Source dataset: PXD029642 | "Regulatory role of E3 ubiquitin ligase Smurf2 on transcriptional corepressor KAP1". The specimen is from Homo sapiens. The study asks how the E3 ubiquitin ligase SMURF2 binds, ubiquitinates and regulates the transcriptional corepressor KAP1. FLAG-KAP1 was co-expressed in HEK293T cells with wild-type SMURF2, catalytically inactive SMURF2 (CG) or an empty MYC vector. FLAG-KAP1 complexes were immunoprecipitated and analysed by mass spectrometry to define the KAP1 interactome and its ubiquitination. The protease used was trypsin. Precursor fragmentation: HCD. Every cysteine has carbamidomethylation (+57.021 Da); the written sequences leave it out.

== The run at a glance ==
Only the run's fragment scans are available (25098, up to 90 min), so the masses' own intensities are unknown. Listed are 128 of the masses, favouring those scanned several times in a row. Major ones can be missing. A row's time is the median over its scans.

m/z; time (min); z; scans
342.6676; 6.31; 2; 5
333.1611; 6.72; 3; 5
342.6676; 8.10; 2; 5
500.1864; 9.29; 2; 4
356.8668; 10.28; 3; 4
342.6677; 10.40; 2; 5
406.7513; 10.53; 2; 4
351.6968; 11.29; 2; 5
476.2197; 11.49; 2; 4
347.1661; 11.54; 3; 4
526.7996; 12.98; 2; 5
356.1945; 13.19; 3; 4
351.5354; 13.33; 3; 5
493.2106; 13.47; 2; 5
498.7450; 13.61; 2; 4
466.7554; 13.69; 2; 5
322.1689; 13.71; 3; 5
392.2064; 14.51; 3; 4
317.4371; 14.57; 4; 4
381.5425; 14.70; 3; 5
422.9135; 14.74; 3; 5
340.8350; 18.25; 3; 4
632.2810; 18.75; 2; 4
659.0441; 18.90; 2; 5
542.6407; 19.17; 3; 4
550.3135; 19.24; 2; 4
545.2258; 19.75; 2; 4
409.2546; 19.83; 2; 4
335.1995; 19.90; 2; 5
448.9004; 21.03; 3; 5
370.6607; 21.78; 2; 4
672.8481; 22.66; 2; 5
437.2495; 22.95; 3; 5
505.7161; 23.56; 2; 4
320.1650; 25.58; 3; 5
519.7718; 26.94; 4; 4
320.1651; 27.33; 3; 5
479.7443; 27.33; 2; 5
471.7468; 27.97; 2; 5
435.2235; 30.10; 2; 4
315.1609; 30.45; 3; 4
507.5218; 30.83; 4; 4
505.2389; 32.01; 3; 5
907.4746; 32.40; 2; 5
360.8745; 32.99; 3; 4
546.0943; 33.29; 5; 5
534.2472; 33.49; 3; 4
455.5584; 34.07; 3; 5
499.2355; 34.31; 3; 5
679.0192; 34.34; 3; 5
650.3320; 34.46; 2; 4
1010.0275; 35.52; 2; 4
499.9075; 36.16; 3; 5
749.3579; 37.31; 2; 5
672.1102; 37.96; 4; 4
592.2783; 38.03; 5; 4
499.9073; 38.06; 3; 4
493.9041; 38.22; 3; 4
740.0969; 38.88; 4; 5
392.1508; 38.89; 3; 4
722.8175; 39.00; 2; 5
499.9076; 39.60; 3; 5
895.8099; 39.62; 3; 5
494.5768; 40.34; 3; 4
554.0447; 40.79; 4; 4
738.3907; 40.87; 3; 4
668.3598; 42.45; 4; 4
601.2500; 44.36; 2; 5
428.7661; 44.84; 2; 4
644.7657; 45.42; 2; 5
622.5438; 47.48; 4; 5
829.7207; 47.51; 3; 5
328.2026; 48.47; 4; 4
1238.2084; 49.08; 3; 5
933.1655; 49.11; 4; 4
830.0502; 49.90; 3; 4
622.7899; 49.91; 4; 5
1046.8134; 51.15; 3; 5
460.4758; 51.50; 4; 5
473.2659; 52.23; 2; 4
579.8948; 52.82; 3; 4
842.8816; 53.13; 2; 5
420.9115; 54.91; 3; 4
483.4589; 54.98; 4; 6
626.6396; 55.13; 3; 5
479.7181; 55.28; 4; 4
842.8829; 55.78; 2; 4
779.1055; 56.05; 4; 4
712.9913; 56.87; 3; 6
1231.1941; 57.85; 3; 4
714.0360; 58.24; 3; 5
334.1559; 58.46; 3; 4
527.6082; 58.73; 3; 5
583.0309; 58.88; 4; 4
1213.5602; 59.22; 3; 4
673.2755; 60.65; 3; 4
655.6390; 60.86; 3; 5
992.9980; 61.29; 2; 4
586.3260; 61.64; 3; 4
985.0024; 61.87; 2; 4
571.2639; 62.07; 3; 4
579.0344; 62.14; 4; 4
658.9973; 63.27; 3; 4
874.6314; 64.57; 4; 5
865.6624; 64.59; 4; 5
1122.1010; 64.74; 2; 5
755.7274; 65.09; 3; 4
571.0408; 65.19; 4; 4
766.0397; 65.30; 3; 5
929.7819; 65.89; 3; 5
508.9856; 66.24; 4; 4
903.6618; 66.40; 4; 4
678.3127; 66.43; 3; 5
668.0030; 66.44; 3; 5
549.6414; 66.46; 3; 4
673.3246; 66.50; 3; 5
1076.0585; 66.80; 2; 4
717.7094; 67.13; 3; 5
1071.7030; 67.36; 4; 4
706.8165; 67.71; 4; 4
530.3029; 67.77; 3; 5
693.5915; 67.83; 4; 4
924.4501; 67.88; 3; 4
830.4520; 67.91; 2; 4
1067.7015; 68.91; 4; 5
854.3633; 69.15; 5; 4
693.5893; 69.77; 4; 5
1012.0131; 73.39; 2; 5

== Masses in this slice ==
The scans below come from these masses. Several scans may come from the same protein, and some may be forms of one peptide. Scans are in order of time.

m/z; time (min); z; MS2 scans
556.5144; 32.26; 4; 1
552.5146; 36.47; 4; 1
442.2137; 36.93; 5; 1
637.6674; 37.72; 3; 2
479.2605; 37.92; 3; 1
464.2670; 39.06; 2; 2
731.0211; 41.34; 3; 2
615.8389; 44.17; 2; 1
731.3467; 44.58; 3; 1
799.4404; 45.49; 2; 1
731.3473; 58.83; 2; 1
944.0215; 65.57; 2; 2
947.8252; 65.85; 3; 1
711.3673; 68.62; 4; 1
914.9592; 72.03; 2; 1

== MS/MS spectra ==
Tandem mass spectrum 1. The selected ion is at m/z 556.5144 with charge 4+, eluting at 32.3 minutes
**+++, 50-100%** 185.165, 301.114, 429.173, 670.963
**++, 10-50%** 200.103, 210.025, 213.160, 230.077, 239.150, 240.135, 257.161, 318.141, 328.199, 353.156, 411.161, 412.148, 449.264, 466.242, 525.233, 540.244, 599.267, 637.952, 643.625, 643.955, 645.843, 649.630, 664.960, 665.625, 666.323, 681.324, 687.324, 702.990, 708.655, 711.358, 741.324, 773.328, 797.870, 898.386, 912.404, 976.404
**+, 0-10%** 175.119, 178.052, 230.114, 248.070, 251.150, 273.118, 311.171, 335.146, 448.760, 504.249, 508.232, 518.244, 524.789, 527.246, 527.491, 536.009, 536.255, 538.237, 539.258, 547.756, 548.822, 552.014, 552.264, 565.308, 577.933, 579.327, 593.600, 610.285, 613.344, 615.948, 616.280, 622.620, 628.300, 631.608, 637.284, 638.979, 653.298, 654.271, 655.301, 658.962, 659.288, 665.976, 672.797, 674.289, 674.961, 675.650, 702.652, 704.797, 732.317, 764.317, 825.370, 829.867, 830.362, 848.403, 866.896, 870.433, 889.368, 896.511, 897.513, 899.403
Matched peaks: y1 = 175.119, a2 = 185.165, b2 = 213.160, internal TNH-H2O = 335.146, internal TNH = 353.156, internal LTNH = 466.242, y3 = 508.232, precursor-H2O++++ = 552.014, precursor-H2O++++ 13C = 552.264, b5 = 565.308, y14+++ = 599.267, y15+++ = 637.284, y10++ = 654.271, y4 = 655.301, y16+++ = 670.963, y11-CH4SO++ = 672.797, y11++ = 704.797, y17+++ = 708.655, b13++ = 711.358, y12-CH4SO++ = 741.324, y12-H2O++ = 764.317, y12++ = 773.328, y13-CH4SO++ = 797.870, y6-CH4SO = 825.370, y13++ = 829.867, y13++ 13C = 830.362, y6 = 889.368, y7-CH4SO = 912.404, y7 = 976.404
Ranked matches:
1) VLTNHIHTGHHSSM(+15.99)FWM(+15.99)R (firm, 99%)

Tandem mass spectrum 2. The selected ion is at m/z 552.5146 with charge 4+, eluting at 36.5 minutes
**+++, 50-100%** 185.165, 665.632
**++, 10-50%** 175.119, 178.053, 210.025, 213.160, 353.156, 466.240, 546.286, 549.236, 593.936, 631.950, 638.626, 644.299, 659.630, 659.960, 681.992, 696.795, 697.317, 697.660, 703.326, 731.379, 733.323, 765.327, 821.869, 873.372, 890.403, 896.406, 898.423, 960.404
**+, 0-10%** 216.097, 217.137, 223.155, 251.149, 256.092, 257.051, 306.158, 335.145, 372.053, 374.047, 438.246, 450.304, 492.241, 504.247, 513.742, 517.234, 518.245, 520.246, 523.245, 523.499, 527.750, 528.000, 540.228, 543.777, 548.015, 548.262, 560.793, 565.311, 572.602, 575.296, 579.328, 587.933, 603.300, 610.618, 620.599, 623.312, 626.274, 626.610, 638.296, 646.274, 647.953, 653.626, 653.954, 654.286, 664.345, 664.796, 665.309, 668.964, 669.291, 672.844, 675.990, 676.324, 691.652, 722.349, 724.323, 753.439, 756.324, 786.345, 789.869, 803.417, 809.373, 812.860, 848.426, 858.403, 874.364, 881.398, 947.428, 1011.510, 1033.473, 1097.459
Relative to scan 1, the neutral mass is about 16.00 Da lighter. The peaks in common include that scan's b2, b5 and y1. Moved by the same mass, divided by the ion's charge: scan 1's y3 to 492.241, y6 to 873.372, y7 to 960.404, y10++ to 646.274, y11++ to 696.795.
Matched peaks: y1 = 175.119, a2 = 185.165, b2 = 213.160, internal TN = 216.097, internal HI-CO = 223.155, internal HI = 251.149, y2 = 306.158, internal TNH-H2O = 335.145, internal TNH = 353.156, internal LTNH = 466.240, y3 = 492.241, y8-CH4SO++ = 517.234, y17++++ = 527.750, y17++++ 13C = 528.000, y8-H2O++ = 540.228, precursor-H2O++++ = 548.015, precursor-NH3++++ = 548.262, y8++ = 549.236, b5 = 565.311, b15+++ = 572.602, y14+++ = 593.936, y15+++ = 631.950, y10++ = 646.274, y11-CH4SO++ = 664.796, y16+++ = 665.632, y11++ = 696.795, y17+++ = 703.326, y12-H2O++ = 756.324, y12++ = 765.327, y5 = 786.345, y13-CH4SO++ = 789.869, y6-CH4SO = 809.373, y13-H2O++ = 812.860, y13++ = 821.869, b15++ = 858.403, y6 = 873.372, y14-H2O++ = 881.398, y14++ = 890.403, y7-CH4SO = 896.406, y15++ = 947.428, y7 = 960.404, y8 = 1097.459
Ranked matches:
1) VLTNHIHTGHHSSM(+15.99)FWMR (firm, 98%)

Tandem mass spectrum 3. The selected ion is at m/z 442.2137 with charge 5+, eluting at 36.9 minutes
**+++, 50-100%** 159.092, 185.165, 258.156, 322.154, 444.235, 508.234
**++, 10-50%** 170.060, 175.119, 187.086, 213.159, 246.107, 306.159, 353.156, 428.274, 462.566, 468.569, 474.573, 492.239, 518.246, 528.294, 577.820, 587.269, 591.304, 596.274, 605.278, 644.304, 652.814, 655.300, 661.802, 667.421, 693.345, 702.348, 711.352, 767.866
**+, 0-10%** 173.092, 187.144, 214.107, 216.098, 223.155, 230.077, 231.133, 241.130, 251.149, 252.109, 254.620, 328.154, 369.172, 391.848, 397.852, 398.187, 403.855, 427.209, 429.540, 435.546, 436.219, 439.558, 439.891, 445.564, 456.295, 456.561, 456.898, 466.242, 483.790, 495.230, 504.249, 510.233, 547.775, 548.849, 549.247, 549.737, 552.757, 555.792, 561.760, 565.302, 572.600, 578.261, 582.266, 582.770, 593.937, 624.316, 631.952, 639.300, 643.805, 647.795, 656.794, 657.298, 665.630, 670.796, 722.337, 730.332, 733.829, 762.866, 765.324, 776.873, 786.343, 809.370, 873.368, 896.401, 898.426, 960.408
The same neutral mass as scan 2, in a different charge state and at about the same time. A modification may sit on another residue here, which would move the fragments between the two sites. Recurring here: scan 2's y1, y5, y6, y7, y12++, y14+++, y15+++ and y16+++.
Matched peaks: imm W = 159.092, y1 = 175.119, a2 = 185.165, b2 = 213.159, internal TN = 216.098, internal HI-CO = 223.155, y3-NH3++ = 246.107, internal HI = 251.149, internal NH = 252.109, y3++ = 254.620, y2-CH4SO = 258.156, y2 = 322.154, y4++ = 328.154, internal TNH = 353.156, y3-CH4SO = 444.235, b12+++ = 445.564, internal LTNH = 466.242, b13+++ = 474.573, y3 = 508.234, b14+++ = 518.246, b10++ = 555.792, b5 = 565.302, y4-CH4SO = 591.304, y14+++ = 593.937, b11++ = 624.316, y15+++ = 631.952, y4 = 655.300, y16+++ = 665.630, b13-H2O++ = 702.348, b13++ = 711.352, y12++ = 765.324, b14-H2O++ = 767.866, b14++ = 776.873, y5 = 786.343, y6-CH4SO = 809.370, y6 = 873.368, y7-CH4SO = 896.401, y7 = 960.408
Ranked matches:
1) VLTNHIHTGHHSSMFWM(+15.99)R (good, 95%)

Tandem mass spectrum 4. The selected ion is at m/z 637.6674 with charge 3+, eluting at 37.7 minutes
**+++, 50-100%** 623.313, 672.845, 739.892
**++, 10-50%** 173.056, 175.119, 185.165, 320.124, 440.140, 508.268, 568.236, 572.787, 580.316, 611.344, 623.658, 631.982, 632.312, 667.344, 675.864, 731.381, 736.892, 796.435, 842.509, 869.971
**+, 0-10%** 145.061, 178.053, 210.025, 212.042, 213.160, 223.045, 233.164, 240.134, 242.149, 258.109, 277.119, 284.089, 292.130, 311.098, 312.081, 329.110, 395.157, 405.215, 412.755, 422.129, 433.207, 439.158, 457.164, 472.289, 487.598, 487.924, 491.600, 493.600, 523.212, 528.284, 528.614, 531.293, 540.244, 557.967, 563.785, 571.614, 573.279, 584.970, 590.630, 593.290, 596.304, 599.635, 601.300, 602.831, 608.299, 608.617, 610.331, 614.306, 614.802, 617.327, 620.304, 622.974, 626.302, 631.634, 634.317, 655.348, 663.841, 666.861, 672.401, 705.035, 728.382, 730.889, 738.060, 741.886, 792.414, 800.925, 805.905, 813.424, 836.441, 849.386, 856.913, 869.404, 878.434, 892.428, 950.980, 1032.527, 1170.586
Matched peaks: a1 = 145.061, b1 = 173.056, y1 = 175.119, a2 = 292.130, b2 = 320.124, a3 = 405.215, b3 = 433.207, y13+++ = 493.600, y14+++ = 531.293, y15+++ = 580.316, y11-NH3++ = 602.831, y11++ = 611.344, b10-NH3++ = 620.304, y6 = 655.348, y12-H2O++ = 666.861, y12++ = 675.864, y13-H2O++ = 730.889, y13-NH3++ = 731.381, y13++ = 739.892, y14++ = 796.435, y15++ = 869.971
Ranked matches:
1) (+43.01)-EFIQEPAKNRPGPQTR (tentative, 40%)

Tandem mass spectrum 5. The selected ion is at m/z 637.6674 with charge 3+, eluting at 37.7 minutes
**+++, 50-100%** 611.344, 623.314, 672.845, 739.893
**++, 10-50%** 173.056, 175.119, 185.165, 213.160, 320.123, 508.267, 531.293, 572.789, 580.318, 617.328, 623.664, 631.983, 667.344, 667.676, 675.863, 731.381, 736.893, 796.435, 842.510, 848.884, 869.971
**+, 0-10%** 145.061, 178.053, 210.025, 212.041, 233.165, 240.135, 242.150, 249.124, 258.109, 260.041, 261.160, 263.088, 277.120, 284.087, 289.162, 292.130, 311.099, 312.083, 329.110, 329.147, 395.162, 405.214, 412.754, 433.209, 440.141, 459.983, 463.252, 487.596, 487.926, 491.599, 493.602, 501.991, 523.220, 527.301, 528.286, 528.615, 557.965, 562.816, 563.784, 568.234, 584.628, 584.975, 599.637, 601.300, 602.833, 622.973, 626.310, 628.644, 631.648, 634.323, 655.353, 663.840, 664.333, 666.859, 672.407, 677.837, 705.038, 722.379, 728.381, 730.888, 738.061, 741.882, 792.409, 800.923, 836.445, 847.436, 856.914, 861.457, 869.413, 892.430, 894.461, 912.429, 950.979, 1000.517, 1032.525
Matched peaks: a1 = 145.061, b1 = 173.056, y1 = 175.119, internal FI-CO = 233.165, internal IQ = 242.150, internal QE = 258.109, internal FI = 261.160, a2 = 292.130, b2 = 320.123, a3 = 405.214, b3 = 433.209, y8++ = 463.252, y13+++ = 493.602, y9++ = 527.301, y14+++ = 531.293, y10++ = 562.816, y15+++ = 580.318, y11-NH3++ = 602.833, y11++ = 611.344, y6 = 655.353, y12-H2O++ = 666.859, y12++ = 675.863, y13-H2O++ = 730.888, y13-NH3++ = 731.381, y13++ = 739.893, y14++ = 796.435, y15-NH3++ = 861.457, y15++ = 869.971
Ranked matches:
1) (+43.01)-EFIQEPAKNRPGPQTR (good, 90%)

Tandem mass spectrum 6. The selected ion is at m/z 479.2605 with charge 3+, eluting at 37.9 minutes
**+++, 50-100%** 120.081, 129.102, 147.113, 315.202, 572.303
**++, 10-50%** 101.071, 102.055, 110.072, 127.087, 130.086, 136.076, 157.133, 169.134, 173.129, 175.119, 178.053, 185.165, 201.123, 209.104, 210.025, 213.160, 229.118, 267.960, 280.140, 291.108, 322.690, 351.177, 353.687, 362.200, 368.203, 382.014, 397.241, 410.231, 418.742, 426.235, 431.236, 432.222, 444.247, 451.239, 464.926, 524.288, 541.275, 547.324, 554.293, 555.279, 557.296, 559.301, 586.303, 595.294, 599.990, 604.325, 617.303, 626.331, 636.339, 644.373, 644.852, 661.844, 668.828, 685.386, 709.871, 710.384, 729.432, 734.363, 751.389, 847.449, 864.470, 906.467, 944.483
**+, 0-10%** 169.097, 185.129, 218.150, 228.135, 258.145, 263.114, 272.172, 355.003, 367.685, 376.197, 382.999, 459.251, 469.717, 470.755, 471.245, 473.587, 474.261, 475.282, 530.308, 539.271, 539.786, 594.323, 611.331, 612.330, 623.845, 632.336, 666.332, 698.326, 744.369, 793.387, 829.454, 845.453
Matched peaks: imm Q = 101.071, imm E = 102.055, imm F = 120.081, y1-H2O = 129.102, y1-NH3 = 130.086, y1 = 147.113, y2-NH3 = 201.123, y2 = 218.150, y3 = 315.202, b5-NH3++ = 367.685, b5++ = 376.197, y4-H2O = 426.235, y4 = 444.247, precursor-NH3+++ = 473.587, b3 = 475.282, y5-H2O = 554.293, y5-NH3 = 555.279, y9++ = 559.301, y5 = 572.303, b4-H2O = 586.303, b4 = 604.325, b10-H2O++ = 636.339, y10++ = 644.852, y6 = 685.386, b5-NH3 = 734.363, b5 = 751.389, b6-NH3 = 847.449, b6 = 864.470, y8-NH3 = 944.483
Ranked matches:
1) FK(+43.01)REFIQEPAK (good, 85%)

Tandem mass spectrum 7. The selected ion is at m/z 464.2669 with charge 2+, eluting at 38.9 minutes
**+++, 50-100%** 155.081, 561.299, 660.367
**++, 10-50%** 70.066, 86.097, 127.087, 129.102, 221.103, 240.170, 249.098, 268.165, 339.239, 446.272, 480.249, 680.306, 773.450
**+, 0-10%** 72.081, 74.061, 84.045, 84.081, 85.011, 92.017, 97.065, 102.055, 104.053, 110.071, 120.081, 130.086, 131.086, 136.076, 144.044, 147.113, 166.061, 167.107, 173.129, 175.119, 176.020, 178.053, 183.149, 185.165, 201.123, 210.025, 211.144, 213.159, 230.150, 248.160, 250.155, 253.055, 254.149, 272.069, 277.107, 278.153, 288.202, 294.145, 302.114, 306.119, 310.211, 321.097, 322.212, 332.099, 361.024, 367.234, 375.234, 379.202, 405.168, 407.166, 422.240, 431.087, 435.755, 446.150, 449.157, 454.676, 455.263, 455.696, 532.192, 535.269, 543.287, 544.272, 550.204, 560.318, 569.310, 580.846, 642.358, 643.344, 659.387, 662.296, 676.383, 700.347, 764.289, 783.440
Matched peaks: imm P = 70.066, imm V = 72.081, imm L/I = 86.097, a2 = 127.087, b2 = 155.081, internal SL-CO = 173.129, y1 = 175.119, internal PL-CO = 183.149, internal LV-CO = 185.165, internal SL = 201.123, internal PL = 211.144, internal LV = 213.159, a3 = 240.170, b3-H2O = 250.155, b3 = 268.165, y2 = 288.202, internal PLV = 310.211, a4 = 339.239, b4 = 367.234, y3 = 375.234, y8++ = 435.755, y4 = 446.272, precursor-H2O++ = 455.263, y5-H2O = 543.287, y5-NH3 = 544.272, y5 = 561.299, y6-H2O = 642.358, y6-NH3 = 643.344, y6 = 660.367, y7 = 773.450
Ranked matches:
1) GPLVN(+0.98)ASLR (firm, 99%)

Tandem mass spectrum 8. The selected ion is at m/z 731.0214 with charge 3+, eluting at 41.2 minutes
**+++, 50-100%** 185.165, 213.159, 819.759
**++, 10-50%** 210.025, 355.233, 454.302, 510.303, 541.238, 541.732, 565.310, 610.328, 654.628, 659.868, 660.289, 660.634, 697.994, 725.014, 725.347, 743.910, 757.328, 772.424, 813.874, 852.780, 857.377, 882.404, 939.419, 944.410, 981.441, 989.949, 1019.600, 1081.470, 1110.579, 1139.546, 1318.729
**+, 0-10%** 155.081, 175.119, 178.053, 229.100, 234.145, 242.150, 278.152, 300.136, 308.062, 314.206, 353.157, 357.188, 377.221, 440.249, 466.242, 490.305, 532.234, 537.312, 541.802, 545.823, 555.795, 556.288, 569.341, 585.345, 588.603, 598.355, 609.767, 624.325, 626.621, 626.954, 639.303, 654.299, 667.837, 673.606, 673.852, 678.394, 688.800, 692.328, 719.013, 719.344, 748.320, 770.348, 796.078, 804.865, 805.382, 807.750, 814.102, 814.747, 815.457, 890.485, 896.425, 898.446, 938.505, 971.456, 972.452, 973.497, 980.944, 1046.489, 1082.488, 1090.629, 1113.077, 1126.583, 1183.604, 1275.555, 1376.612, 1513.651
Against scan 2, this peptide measures about 15.99 Da lighter. Recurring here: scan 2's b2, b5 and y1. Moved by the same mass, divided by the ion's charge: that scan's y5 to 770.348, y6 to 857.377, y7 to 944.410, y8 to 1081.470, y8++ to 541.238.
Matched peaks: y1 = 175.119, a2 = 185.165, b2 = 213.159, b3 = 314.206, internal TNH = 353.157, internal LTNH = 466.242, y8-H2O++ = 532.234, a5 = 537.312, y8++ = 541.238, b10++ = 555.795, b5 = 565.310, y9++ = 609.767, b11++ = 624.325, y15+++ = 626.621, y15+++ 13C = 626.954, y4 = 639.303, b12++ = 667.837, b6 = 678.394, y11++ = 688.800, y17+++ = 697.994, precursor-H2O+++ = 725.014, precursor-NH3+++ = 725.347, y12-H2O++ = 748.320, y12++ = 757.328, y5 = 770.348, y13-H2O++ = 804.865, y13++ = 813.874, b7 = 815.457, y6 = 857.377, y14++ = 882.404, y15++ = 939.419, y7 = 944.410, y16-H2O++ = 980.944, y16-NH3++ = 981.441, y16++ = 989.949, y17++ = 1046.489, y8 = 1081.470, b10 = 1110.579, y10 = 1275.555, y11 = 1376.612, y12 = 1513.651
Ranked matches:
1) VLTNHIHTGHHSSMFWMR (firm, 99%)

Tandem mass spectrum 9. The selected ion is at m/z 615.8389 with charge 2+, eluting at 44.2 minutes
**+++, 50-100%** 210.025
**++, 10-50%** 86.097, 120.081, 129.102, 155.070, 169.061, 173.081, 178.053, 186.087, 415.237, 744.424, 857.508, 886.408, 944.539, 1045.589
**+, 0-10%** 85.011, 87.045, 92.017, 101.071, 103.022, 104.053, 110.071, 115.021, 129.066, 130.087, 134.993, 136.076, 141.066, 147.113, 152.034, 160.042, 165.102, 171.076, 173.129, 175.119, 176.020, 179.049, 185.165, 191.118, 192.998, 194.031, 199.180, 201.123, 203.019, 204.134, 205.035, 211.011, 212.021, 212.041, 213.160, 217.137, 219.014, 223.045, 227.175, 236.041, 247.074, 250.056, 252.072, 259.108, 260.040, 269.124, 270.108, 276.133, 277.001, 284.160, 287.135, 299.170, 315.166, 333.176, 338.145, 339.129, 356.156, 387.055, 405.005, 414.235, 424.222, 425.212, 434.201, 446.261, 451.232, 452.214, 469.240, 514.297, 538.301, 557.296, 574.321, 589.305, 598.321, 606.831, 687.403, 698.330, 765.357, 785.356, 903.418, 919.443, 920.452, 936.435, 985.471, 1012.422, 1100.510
Matched peaks: imm L/I = 86.097, imm Q = 101.071, y1-H2O = 129.102, y1-NH3 = 130.087, y1 = 147.113, b2-NH3 = 169.061, b2 = 186.087, y2 = 204.134, b3-H2O = 269.124, b3-NH3 = 270.108, b3 = 287.135, internal GIQ = 299.170, y3-H2O = 315.166, y3 = 333.176, b4-H2O = 356.156, y4 = 446.261, b5-H2O = 469.240, y10-H2O++ = 514.297, y5-NH3 = 557.296, y5 = 574.321, precursor-H2O++ = 606.831, y6 = 687.403, y7 = 744.424, y8 = 857.508, y9 = 944.539, y10 = 1045.589
Ranked matches:
1) GQTSIGIQLEGK (firm, 99%)
Another precursor seems to contribute: MDVTSCISYR, 2+, precursor 616.28. Ions: y1 = 175.119, b2 = 247.074, y3 = 425.212, y4 = 538.301, y5 = 698.330, y6 = 785.356, y7 = 886.408, y8 = 985.471, y9 = 1100.510

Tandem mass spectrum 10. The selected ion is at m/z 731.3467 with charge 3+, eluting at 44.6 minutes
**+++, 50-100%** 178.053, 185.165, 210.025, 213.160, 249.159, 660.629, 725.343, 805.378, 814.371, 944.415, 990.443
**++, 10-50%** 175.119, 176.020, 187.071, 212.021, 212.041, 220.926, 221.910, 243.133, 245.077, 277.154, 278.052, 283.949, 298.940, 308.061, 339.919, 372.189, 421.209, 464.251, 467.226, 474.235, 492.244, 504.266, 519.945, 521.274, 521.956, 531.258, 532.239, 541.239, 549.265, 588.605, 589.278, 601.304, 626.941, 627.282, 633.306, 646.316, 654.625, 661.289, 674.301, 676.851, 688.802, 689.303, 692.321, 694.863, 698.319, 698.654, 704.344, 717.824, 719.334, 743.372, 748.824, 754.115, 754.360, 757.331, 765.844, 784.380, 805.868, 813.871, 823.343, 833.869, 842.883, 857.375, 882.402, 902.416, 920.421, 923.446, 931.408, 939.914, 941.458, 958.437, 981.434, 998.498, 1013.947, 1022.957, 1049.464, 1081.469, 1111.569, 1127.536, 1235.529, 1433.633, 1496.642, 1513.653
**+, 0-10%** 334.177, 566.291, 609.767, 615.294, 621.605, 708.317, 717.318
Relative to scan 8, this peptide measures about 0.98 Da heavier. Recurring here: that scan's y8, y8++, y9++, y11++, y12, y12++, y13++ and y14++. Moved by the same mass, divided by the ion's charge: that scan's b5 to 566.291, b10 to 1111.569, y15++ to 939.914, y16++ to 990.443, y17+++ to 698.319.
Matched peaks: y1 = 175.119, a2 = 185.165, b2 = 213.160, internal LTN(+0.98)H = 467.226, y3 = 492.244, y8-H2O++ = 532.239, y8++ = 541.239, b5-NH3 = 549.265, b5 = 566.291, y9++ = 609.767, y16+++ = 660.629, y11++ = 688.802, y11++ 13C = 689.303, y17+++ = 698.319, y17+++ 13C = 698.654, precursor-H2O+++ = 725.343, y12-NH3++ = 748.824, y12++ = 757.331, y13++ = 813.871, y13++ 13C = 814.371, y6 = 857.375, y14++ = 882.402, y15-NH3++ = 931.408, y15++ = 939.914, y7 = 944.415, y16-H2O++ = 981.434, y16++ = 990.443, y8 = 1081.469, b10 = 1111.569, y12-NH3 = 1496.642, y12 = 1513.653
Ranked matches:
1) VLTN(+0.98)HIHTGHHSSMFWMR (firm, 98%)

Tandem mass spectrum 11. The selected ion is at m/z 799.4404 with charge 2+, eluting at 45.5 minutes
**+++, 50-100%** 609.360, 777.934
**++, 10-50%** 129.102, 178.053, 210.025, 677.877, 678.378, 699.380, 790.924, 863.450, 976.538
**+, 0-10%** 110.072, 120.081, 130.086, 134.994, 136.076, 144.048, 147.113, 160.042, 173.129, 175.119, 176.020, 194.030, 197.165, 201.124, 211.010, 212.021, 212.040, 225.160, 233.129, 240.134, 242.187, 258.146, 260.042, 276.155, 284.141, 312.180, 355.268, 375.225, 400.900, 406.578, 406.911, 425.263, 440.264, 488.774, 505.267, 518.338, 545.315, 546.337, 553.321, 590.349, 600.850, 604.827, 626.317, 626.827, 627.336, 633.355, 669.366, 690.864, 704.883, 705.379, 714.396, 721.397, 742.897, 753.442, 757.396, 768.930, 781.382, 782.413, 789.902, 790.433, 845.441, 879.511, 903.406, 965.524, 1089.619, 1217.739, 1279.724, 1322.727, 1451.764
Matched peaks: y1-H2O = 129.102, y1-NH3 = 130.086, y1 = 147.113, a2 = 173.129, b2 = 201.124, y2-H2O = 258.146, y2 = 276.155, y3 = 375.225, y5 = 633.355, y11-NH3++ = 690.864, y11++ = 699.380, y12++ = 742.897, b6 = 753.442, precursor-H2O++ = 790.433, precursor-NH3++ = 790.924, y7 = 845.441, b8 = 965.524, b11 = 1322.727, b12 = 1451.764
Ranked matches:
1) LSPWIRPDSK(+43.01)VEK (good, 85%)

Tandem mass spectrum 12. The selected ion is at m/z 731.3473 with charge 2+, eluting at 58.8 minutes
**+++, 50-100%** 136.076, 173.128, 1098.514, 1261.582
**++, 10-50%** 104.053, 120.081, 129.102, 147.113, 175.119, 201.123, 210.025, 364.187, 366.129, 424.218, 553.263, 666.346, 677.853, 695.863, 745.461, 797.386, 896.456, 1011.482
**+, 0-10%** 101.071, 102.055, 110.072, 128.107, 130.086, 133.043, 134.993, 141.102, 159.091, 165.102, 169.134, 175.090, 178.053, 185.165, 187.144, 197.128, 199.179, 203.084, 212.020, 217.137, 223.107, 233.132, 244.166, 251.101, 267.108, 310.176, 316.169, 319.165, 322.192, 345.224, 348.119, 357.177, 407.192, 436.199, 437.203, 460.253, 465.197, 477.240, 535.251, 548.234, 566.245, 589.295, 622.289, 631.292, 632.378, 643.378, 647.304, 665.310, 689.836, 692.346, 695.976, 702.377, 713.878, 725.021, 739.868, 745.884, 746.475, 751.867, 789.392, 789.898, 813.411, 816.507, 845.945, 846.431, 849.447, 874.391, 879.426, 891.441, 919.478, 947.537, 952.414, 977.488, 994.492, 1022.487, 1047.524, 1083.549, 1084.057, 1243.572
Matched peaks: imm E = 102.055, imm M = 104.053, y1-H2O = 129.102, y1-NH3 = 130.086, imm Y = 136.076, y1 = 147.113, a2 = 173.128, b2 = 201.123, internal YS-CO = 223.107, internal YS = 251.101, y2 = 310.176, internal YSD-H2O = 348.119, internal LEN = 357.177, b3 = 364.187, internal YSD = 366.129, y3-NH3 = 407.192, y3 = 424.218, internal YSDV = 465.197, y4-H2O = 535.251, b5-H2O = 548.234, y4 = 553.263, b5 = 566.245, y10-H2O++ = 622.289, y10++ = 631.292, b6-H2O = 647.304, b6 = 665.310, y5 = 666.346, y6 = 797.386, y7-NH3 = 879.426, y7 = 896.456, y8 = 1011.482, y9 = 1098.514, y10-H2O = 1243.572, y10 = 1261.582
Ranked matches:
1) SLYSDVMLENYK (firm, 99%)

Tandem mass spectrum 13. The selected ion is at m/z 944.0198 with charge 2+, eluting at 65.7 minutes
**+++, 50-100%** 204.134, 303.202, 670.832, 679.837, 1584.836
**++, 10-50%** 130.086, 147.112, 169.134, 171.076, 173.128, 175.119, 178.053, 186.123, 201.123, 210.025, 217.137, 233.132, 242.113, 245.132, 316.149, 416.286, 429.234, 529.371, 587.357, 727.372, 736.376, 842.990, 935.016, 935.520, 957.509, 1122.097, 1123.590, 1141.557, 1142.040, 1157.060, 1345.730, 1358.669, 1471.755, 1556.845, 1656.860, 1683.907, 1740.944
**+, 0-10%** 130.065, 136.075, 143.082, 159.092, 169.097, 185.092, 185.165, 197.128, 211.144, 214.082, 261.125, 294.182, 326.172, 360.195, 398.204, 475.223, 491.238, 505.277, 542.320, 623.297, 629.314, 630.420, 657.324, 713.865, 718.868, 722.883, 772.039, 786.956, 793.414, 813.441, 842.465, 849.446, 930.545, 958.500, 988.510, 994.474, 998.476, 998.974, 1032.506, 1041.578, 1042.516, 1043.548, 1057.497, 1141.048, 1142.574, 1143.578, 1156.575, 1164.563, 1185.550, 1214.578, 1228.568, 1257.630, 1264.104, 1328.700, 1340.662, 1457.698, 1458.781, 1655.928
Matched peaks: y1-NH3 = 130.086, y1 = 147.112, imm W = 159.092, internal LS-CO = 173.128, y2-H2O = 186.123, internal LS = 201.123, y2 = 204.134, y3 = 303.202, b3 = 316.149, y4 = 416.286, b4 = 429.234, y5 = 529.371, b5 = 542.320, b11++ = 629.314, y6 = 630.420, b12-H2O++ = 670.832, b12++ = 679.837, b13-H2O++ = 727.372, b13++ = 736.376, b8 = 842.465, y15++ = 842.990, y8 = 930.545, precursor-H2O++ = 935.016, precursor-H2O++ 13C = 935.520, b9 = 957.509, b10 = 1143.578, b11 = 1257.630, y12-NH3 = 1328.700, b12-H2O = 1340.662, y12 = 1345.730, b12 = 1358.669, b13 = 1471.755, a14 = 1556.845, b14 = 1584.836, b15 = 1683.907
Ranked matches:
1) SDLLLSGRDWNTLIVGK (firm, 99%)

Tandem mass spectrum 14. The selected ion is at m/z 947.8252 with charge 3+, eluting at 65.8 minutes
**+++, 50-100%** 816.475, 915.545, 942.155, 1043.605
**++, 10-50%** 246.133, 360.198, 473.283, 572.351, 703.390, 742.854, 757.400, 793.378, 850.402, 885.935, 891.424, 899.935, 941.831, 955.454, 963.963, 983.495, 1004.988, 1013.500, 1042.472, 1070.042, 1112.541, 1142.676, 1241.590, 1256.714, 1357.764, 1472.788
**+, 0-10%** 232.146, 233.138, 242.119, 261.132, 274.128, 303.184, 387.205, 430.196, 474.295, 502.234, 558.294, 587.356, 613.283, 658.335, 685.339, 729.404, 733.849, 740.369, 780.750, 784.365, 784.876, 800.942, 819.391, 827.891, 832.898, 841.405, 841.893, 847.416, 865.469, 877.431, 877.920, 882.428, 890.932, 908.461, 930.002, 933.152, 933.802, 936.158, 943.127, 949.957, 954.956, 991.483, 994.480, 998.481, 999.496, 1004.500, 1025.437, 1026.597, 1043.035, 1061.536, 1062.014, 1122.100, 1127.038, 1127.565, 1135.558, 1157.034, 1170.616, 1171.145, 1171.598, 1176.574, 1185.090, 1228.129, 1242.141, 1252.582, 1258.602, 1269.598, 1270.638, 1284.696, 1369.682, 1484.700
Matched peaks: y4 = 360.198, b3 = 387.205, y5 = 473.283, b4 = 502.234, y6 = 572.351, internal PEEEK = 613.283, b5 = 658.335, b11++ = 685.339, y7 = 703.390, a6 = 729.404, b12-H2O++ = 733.849, b6-NH3 = 740.369, b12++ = 742.854, b6 = 757.400, b13-H2O++ = 784.365, b13-NH3++ = 784.876, b13++ = 793.378, y15++ = 800.942, y8 = 816.475, b14-H2O++ = 841.405, b14-NH3++ = 841.893, b14++ = 850.402, y16++ = 865.469, b15-H2O++ = 890.932, b15-NH3++ = 891.424, b15++ = 899.935, y9 = 915.545, precursor-H2O+++ = 941.831, precursor-NH3+++ = 942.155, b16-H2O++ = 954.956, b16-NH3++ = 955.454, b16++ = 963.963, b8 = 983.495, b17-H2O++ = 1004.500, b17-NH3++ = 1004.988, b17++ = 1013.500, y19++ = 1043.035, y10 = 1043.605, b18-NH3++ = 1061.536, b18++ = 1070.042, b9 = 1112.541, b19-NH3++ = 1127.038, b19++ = 1135.558, y11 = 1142.676, y21++ = 1170.616, b20-NH3++ = 1176.574, b20++ = 1185.090, y22++ = 1228.129, b10 = 1241.590, y12 = 1256.714, y13 = 1357.764, b11 = 1369.682, y14 = 1472.788, b12 = 1484.700
Ranked matches:
1) CLLDRVPEEEKDTNVQVLMVLGAGR (firm, 99%)

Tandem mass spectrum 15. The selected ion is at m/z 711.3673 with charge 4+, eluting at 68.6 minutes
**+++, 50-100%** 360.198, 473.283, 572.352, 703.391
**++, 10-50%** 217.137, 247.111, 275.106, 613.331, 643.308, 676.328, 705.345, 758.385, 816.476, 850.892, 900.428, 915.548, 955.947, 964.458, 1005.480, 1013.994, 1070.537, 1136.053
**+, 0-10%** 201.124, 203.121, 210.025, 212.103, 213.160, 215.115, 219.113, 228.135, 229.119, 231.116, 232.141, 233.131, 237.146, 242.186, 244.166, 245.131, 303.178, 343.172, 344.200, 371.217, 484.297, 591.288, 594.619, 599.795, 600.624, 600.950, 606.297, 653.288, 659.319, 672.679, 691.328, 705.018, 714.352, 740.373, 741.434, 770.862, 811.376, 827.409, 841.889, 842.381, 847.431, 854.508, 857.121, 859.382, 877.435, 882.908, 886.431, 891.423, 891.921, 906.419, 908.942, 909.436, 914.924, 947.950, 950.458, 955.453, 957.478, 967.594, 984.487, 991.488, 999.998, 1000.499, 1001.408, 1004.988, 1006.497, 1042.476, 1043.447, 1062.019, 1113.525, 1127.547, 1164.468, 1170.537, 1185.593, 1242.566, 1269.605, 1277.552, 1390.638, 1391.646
Matched peaks: none
Ranked matches: none found

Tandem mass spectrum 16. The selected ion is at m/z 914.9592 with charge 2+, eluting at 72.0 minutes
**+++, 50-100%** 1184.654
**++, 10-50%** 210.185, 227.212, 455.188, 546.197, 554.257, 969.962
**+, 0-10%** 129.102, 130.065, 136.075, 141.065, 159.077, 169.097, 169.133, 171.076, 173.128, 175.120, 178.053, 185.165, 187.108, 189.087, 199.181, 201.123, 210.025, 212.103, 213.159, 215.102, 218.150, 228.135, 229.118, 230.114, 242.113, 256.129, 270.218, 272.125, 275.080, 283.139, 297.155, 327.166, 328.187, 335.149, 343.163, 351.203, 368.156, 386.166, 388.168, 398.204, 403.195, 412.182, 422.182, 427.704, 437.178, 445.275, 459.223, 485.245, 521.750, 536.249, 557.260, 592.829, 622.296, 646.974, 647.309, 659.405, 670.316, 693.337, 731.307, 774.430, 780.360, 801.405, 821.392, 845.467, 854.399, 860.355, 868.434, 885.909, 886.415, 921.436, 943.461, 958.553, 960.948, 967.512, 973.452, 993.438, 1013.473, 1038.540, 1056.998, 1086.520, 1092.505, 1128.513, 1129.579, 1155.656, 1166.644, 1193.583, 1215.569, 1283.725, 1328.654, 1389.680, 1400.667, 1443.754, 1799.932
Matched peaks: y1-H2O = 129.102, y2-NH3 = 201.123, y2 = 218.150, internal GAV = 228.135, b2 = 272.125, b3-H2O = 368.156, b3 = 386.166, y5 = 445.275, b4 = 546.197, y12++ = 592.829, y7 = 659.405, y8 = 774.430, y9 = 845.467, y10 = 958.553, y12-H2O = 1166.644, y12 = 1184.654, y13 = 1283.725, y14 = 1443.754
Ranked matches:
1) (+43.01)-DLNCVPEIADTLGAVAK (good, 85%)

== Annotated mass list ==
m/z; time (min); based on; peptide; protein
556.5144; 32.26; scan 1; VLTNHIHTGHHSSM(+15.99)FWM(+15.99)R; PRMT5
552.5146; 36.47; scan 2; VLTNHIHTGHHSSM(+15.99)FWMR; PRMT5
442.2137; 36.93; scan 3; VLTNHIHTGHHSSMFWM(+15.99)R; PRMT5
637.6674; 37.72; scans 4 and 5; (+43.01)-EFIQEPAKNRPGPQTR; PRMT5
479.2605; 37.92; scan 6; FK(+43.01)REFIQEPAK; PRMT5
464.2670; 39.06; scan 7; GPLVN(+0.98)ASLR; PRMT5
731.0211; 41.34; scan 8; VLTNHIHTGHHSSMFWMR; PRMT5
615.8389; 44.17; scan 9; GQTSIGIQLEGK; ZNF426
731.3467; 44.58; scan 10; VLTN(+0.98)HIHTGHHSSMFWMR; PRMT5
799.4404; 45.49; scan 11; LSPWIRPDSK(+43.01)VEK; PRMT5
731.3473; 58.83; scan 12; SLYSDVMLENYK; ZNF426
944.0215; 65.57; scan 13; SDLLLSGRDWNTLIVGK; PRMT5
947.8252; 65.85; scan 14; CLLDRVPEEEKDTNVQVLMVLGAGR; PRMT5
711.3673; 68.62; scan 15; unassigned; -
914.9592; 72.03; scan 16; (+43.01)-DLNCVPEIADTLGAVAK; PRMT5

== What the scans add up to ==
- Scans 1, 2, 3, 5, 6, 7, 8, 10, 11, 13, 14 and 16: 8 peptides of Protein arginine N-methyltransferase 5 (PRMT5, O14744). These scans cover residues 19-35, 50-98, 137-154 and 344-377 of its 637 residues. Scan 4 may belong here too.
- Scans 9 and 12: 2 peptides of Zinc finger protein 426 (ZNF426, Q9BUY5). These scans cover residues 65-76 and 128-139 of its 554 residues.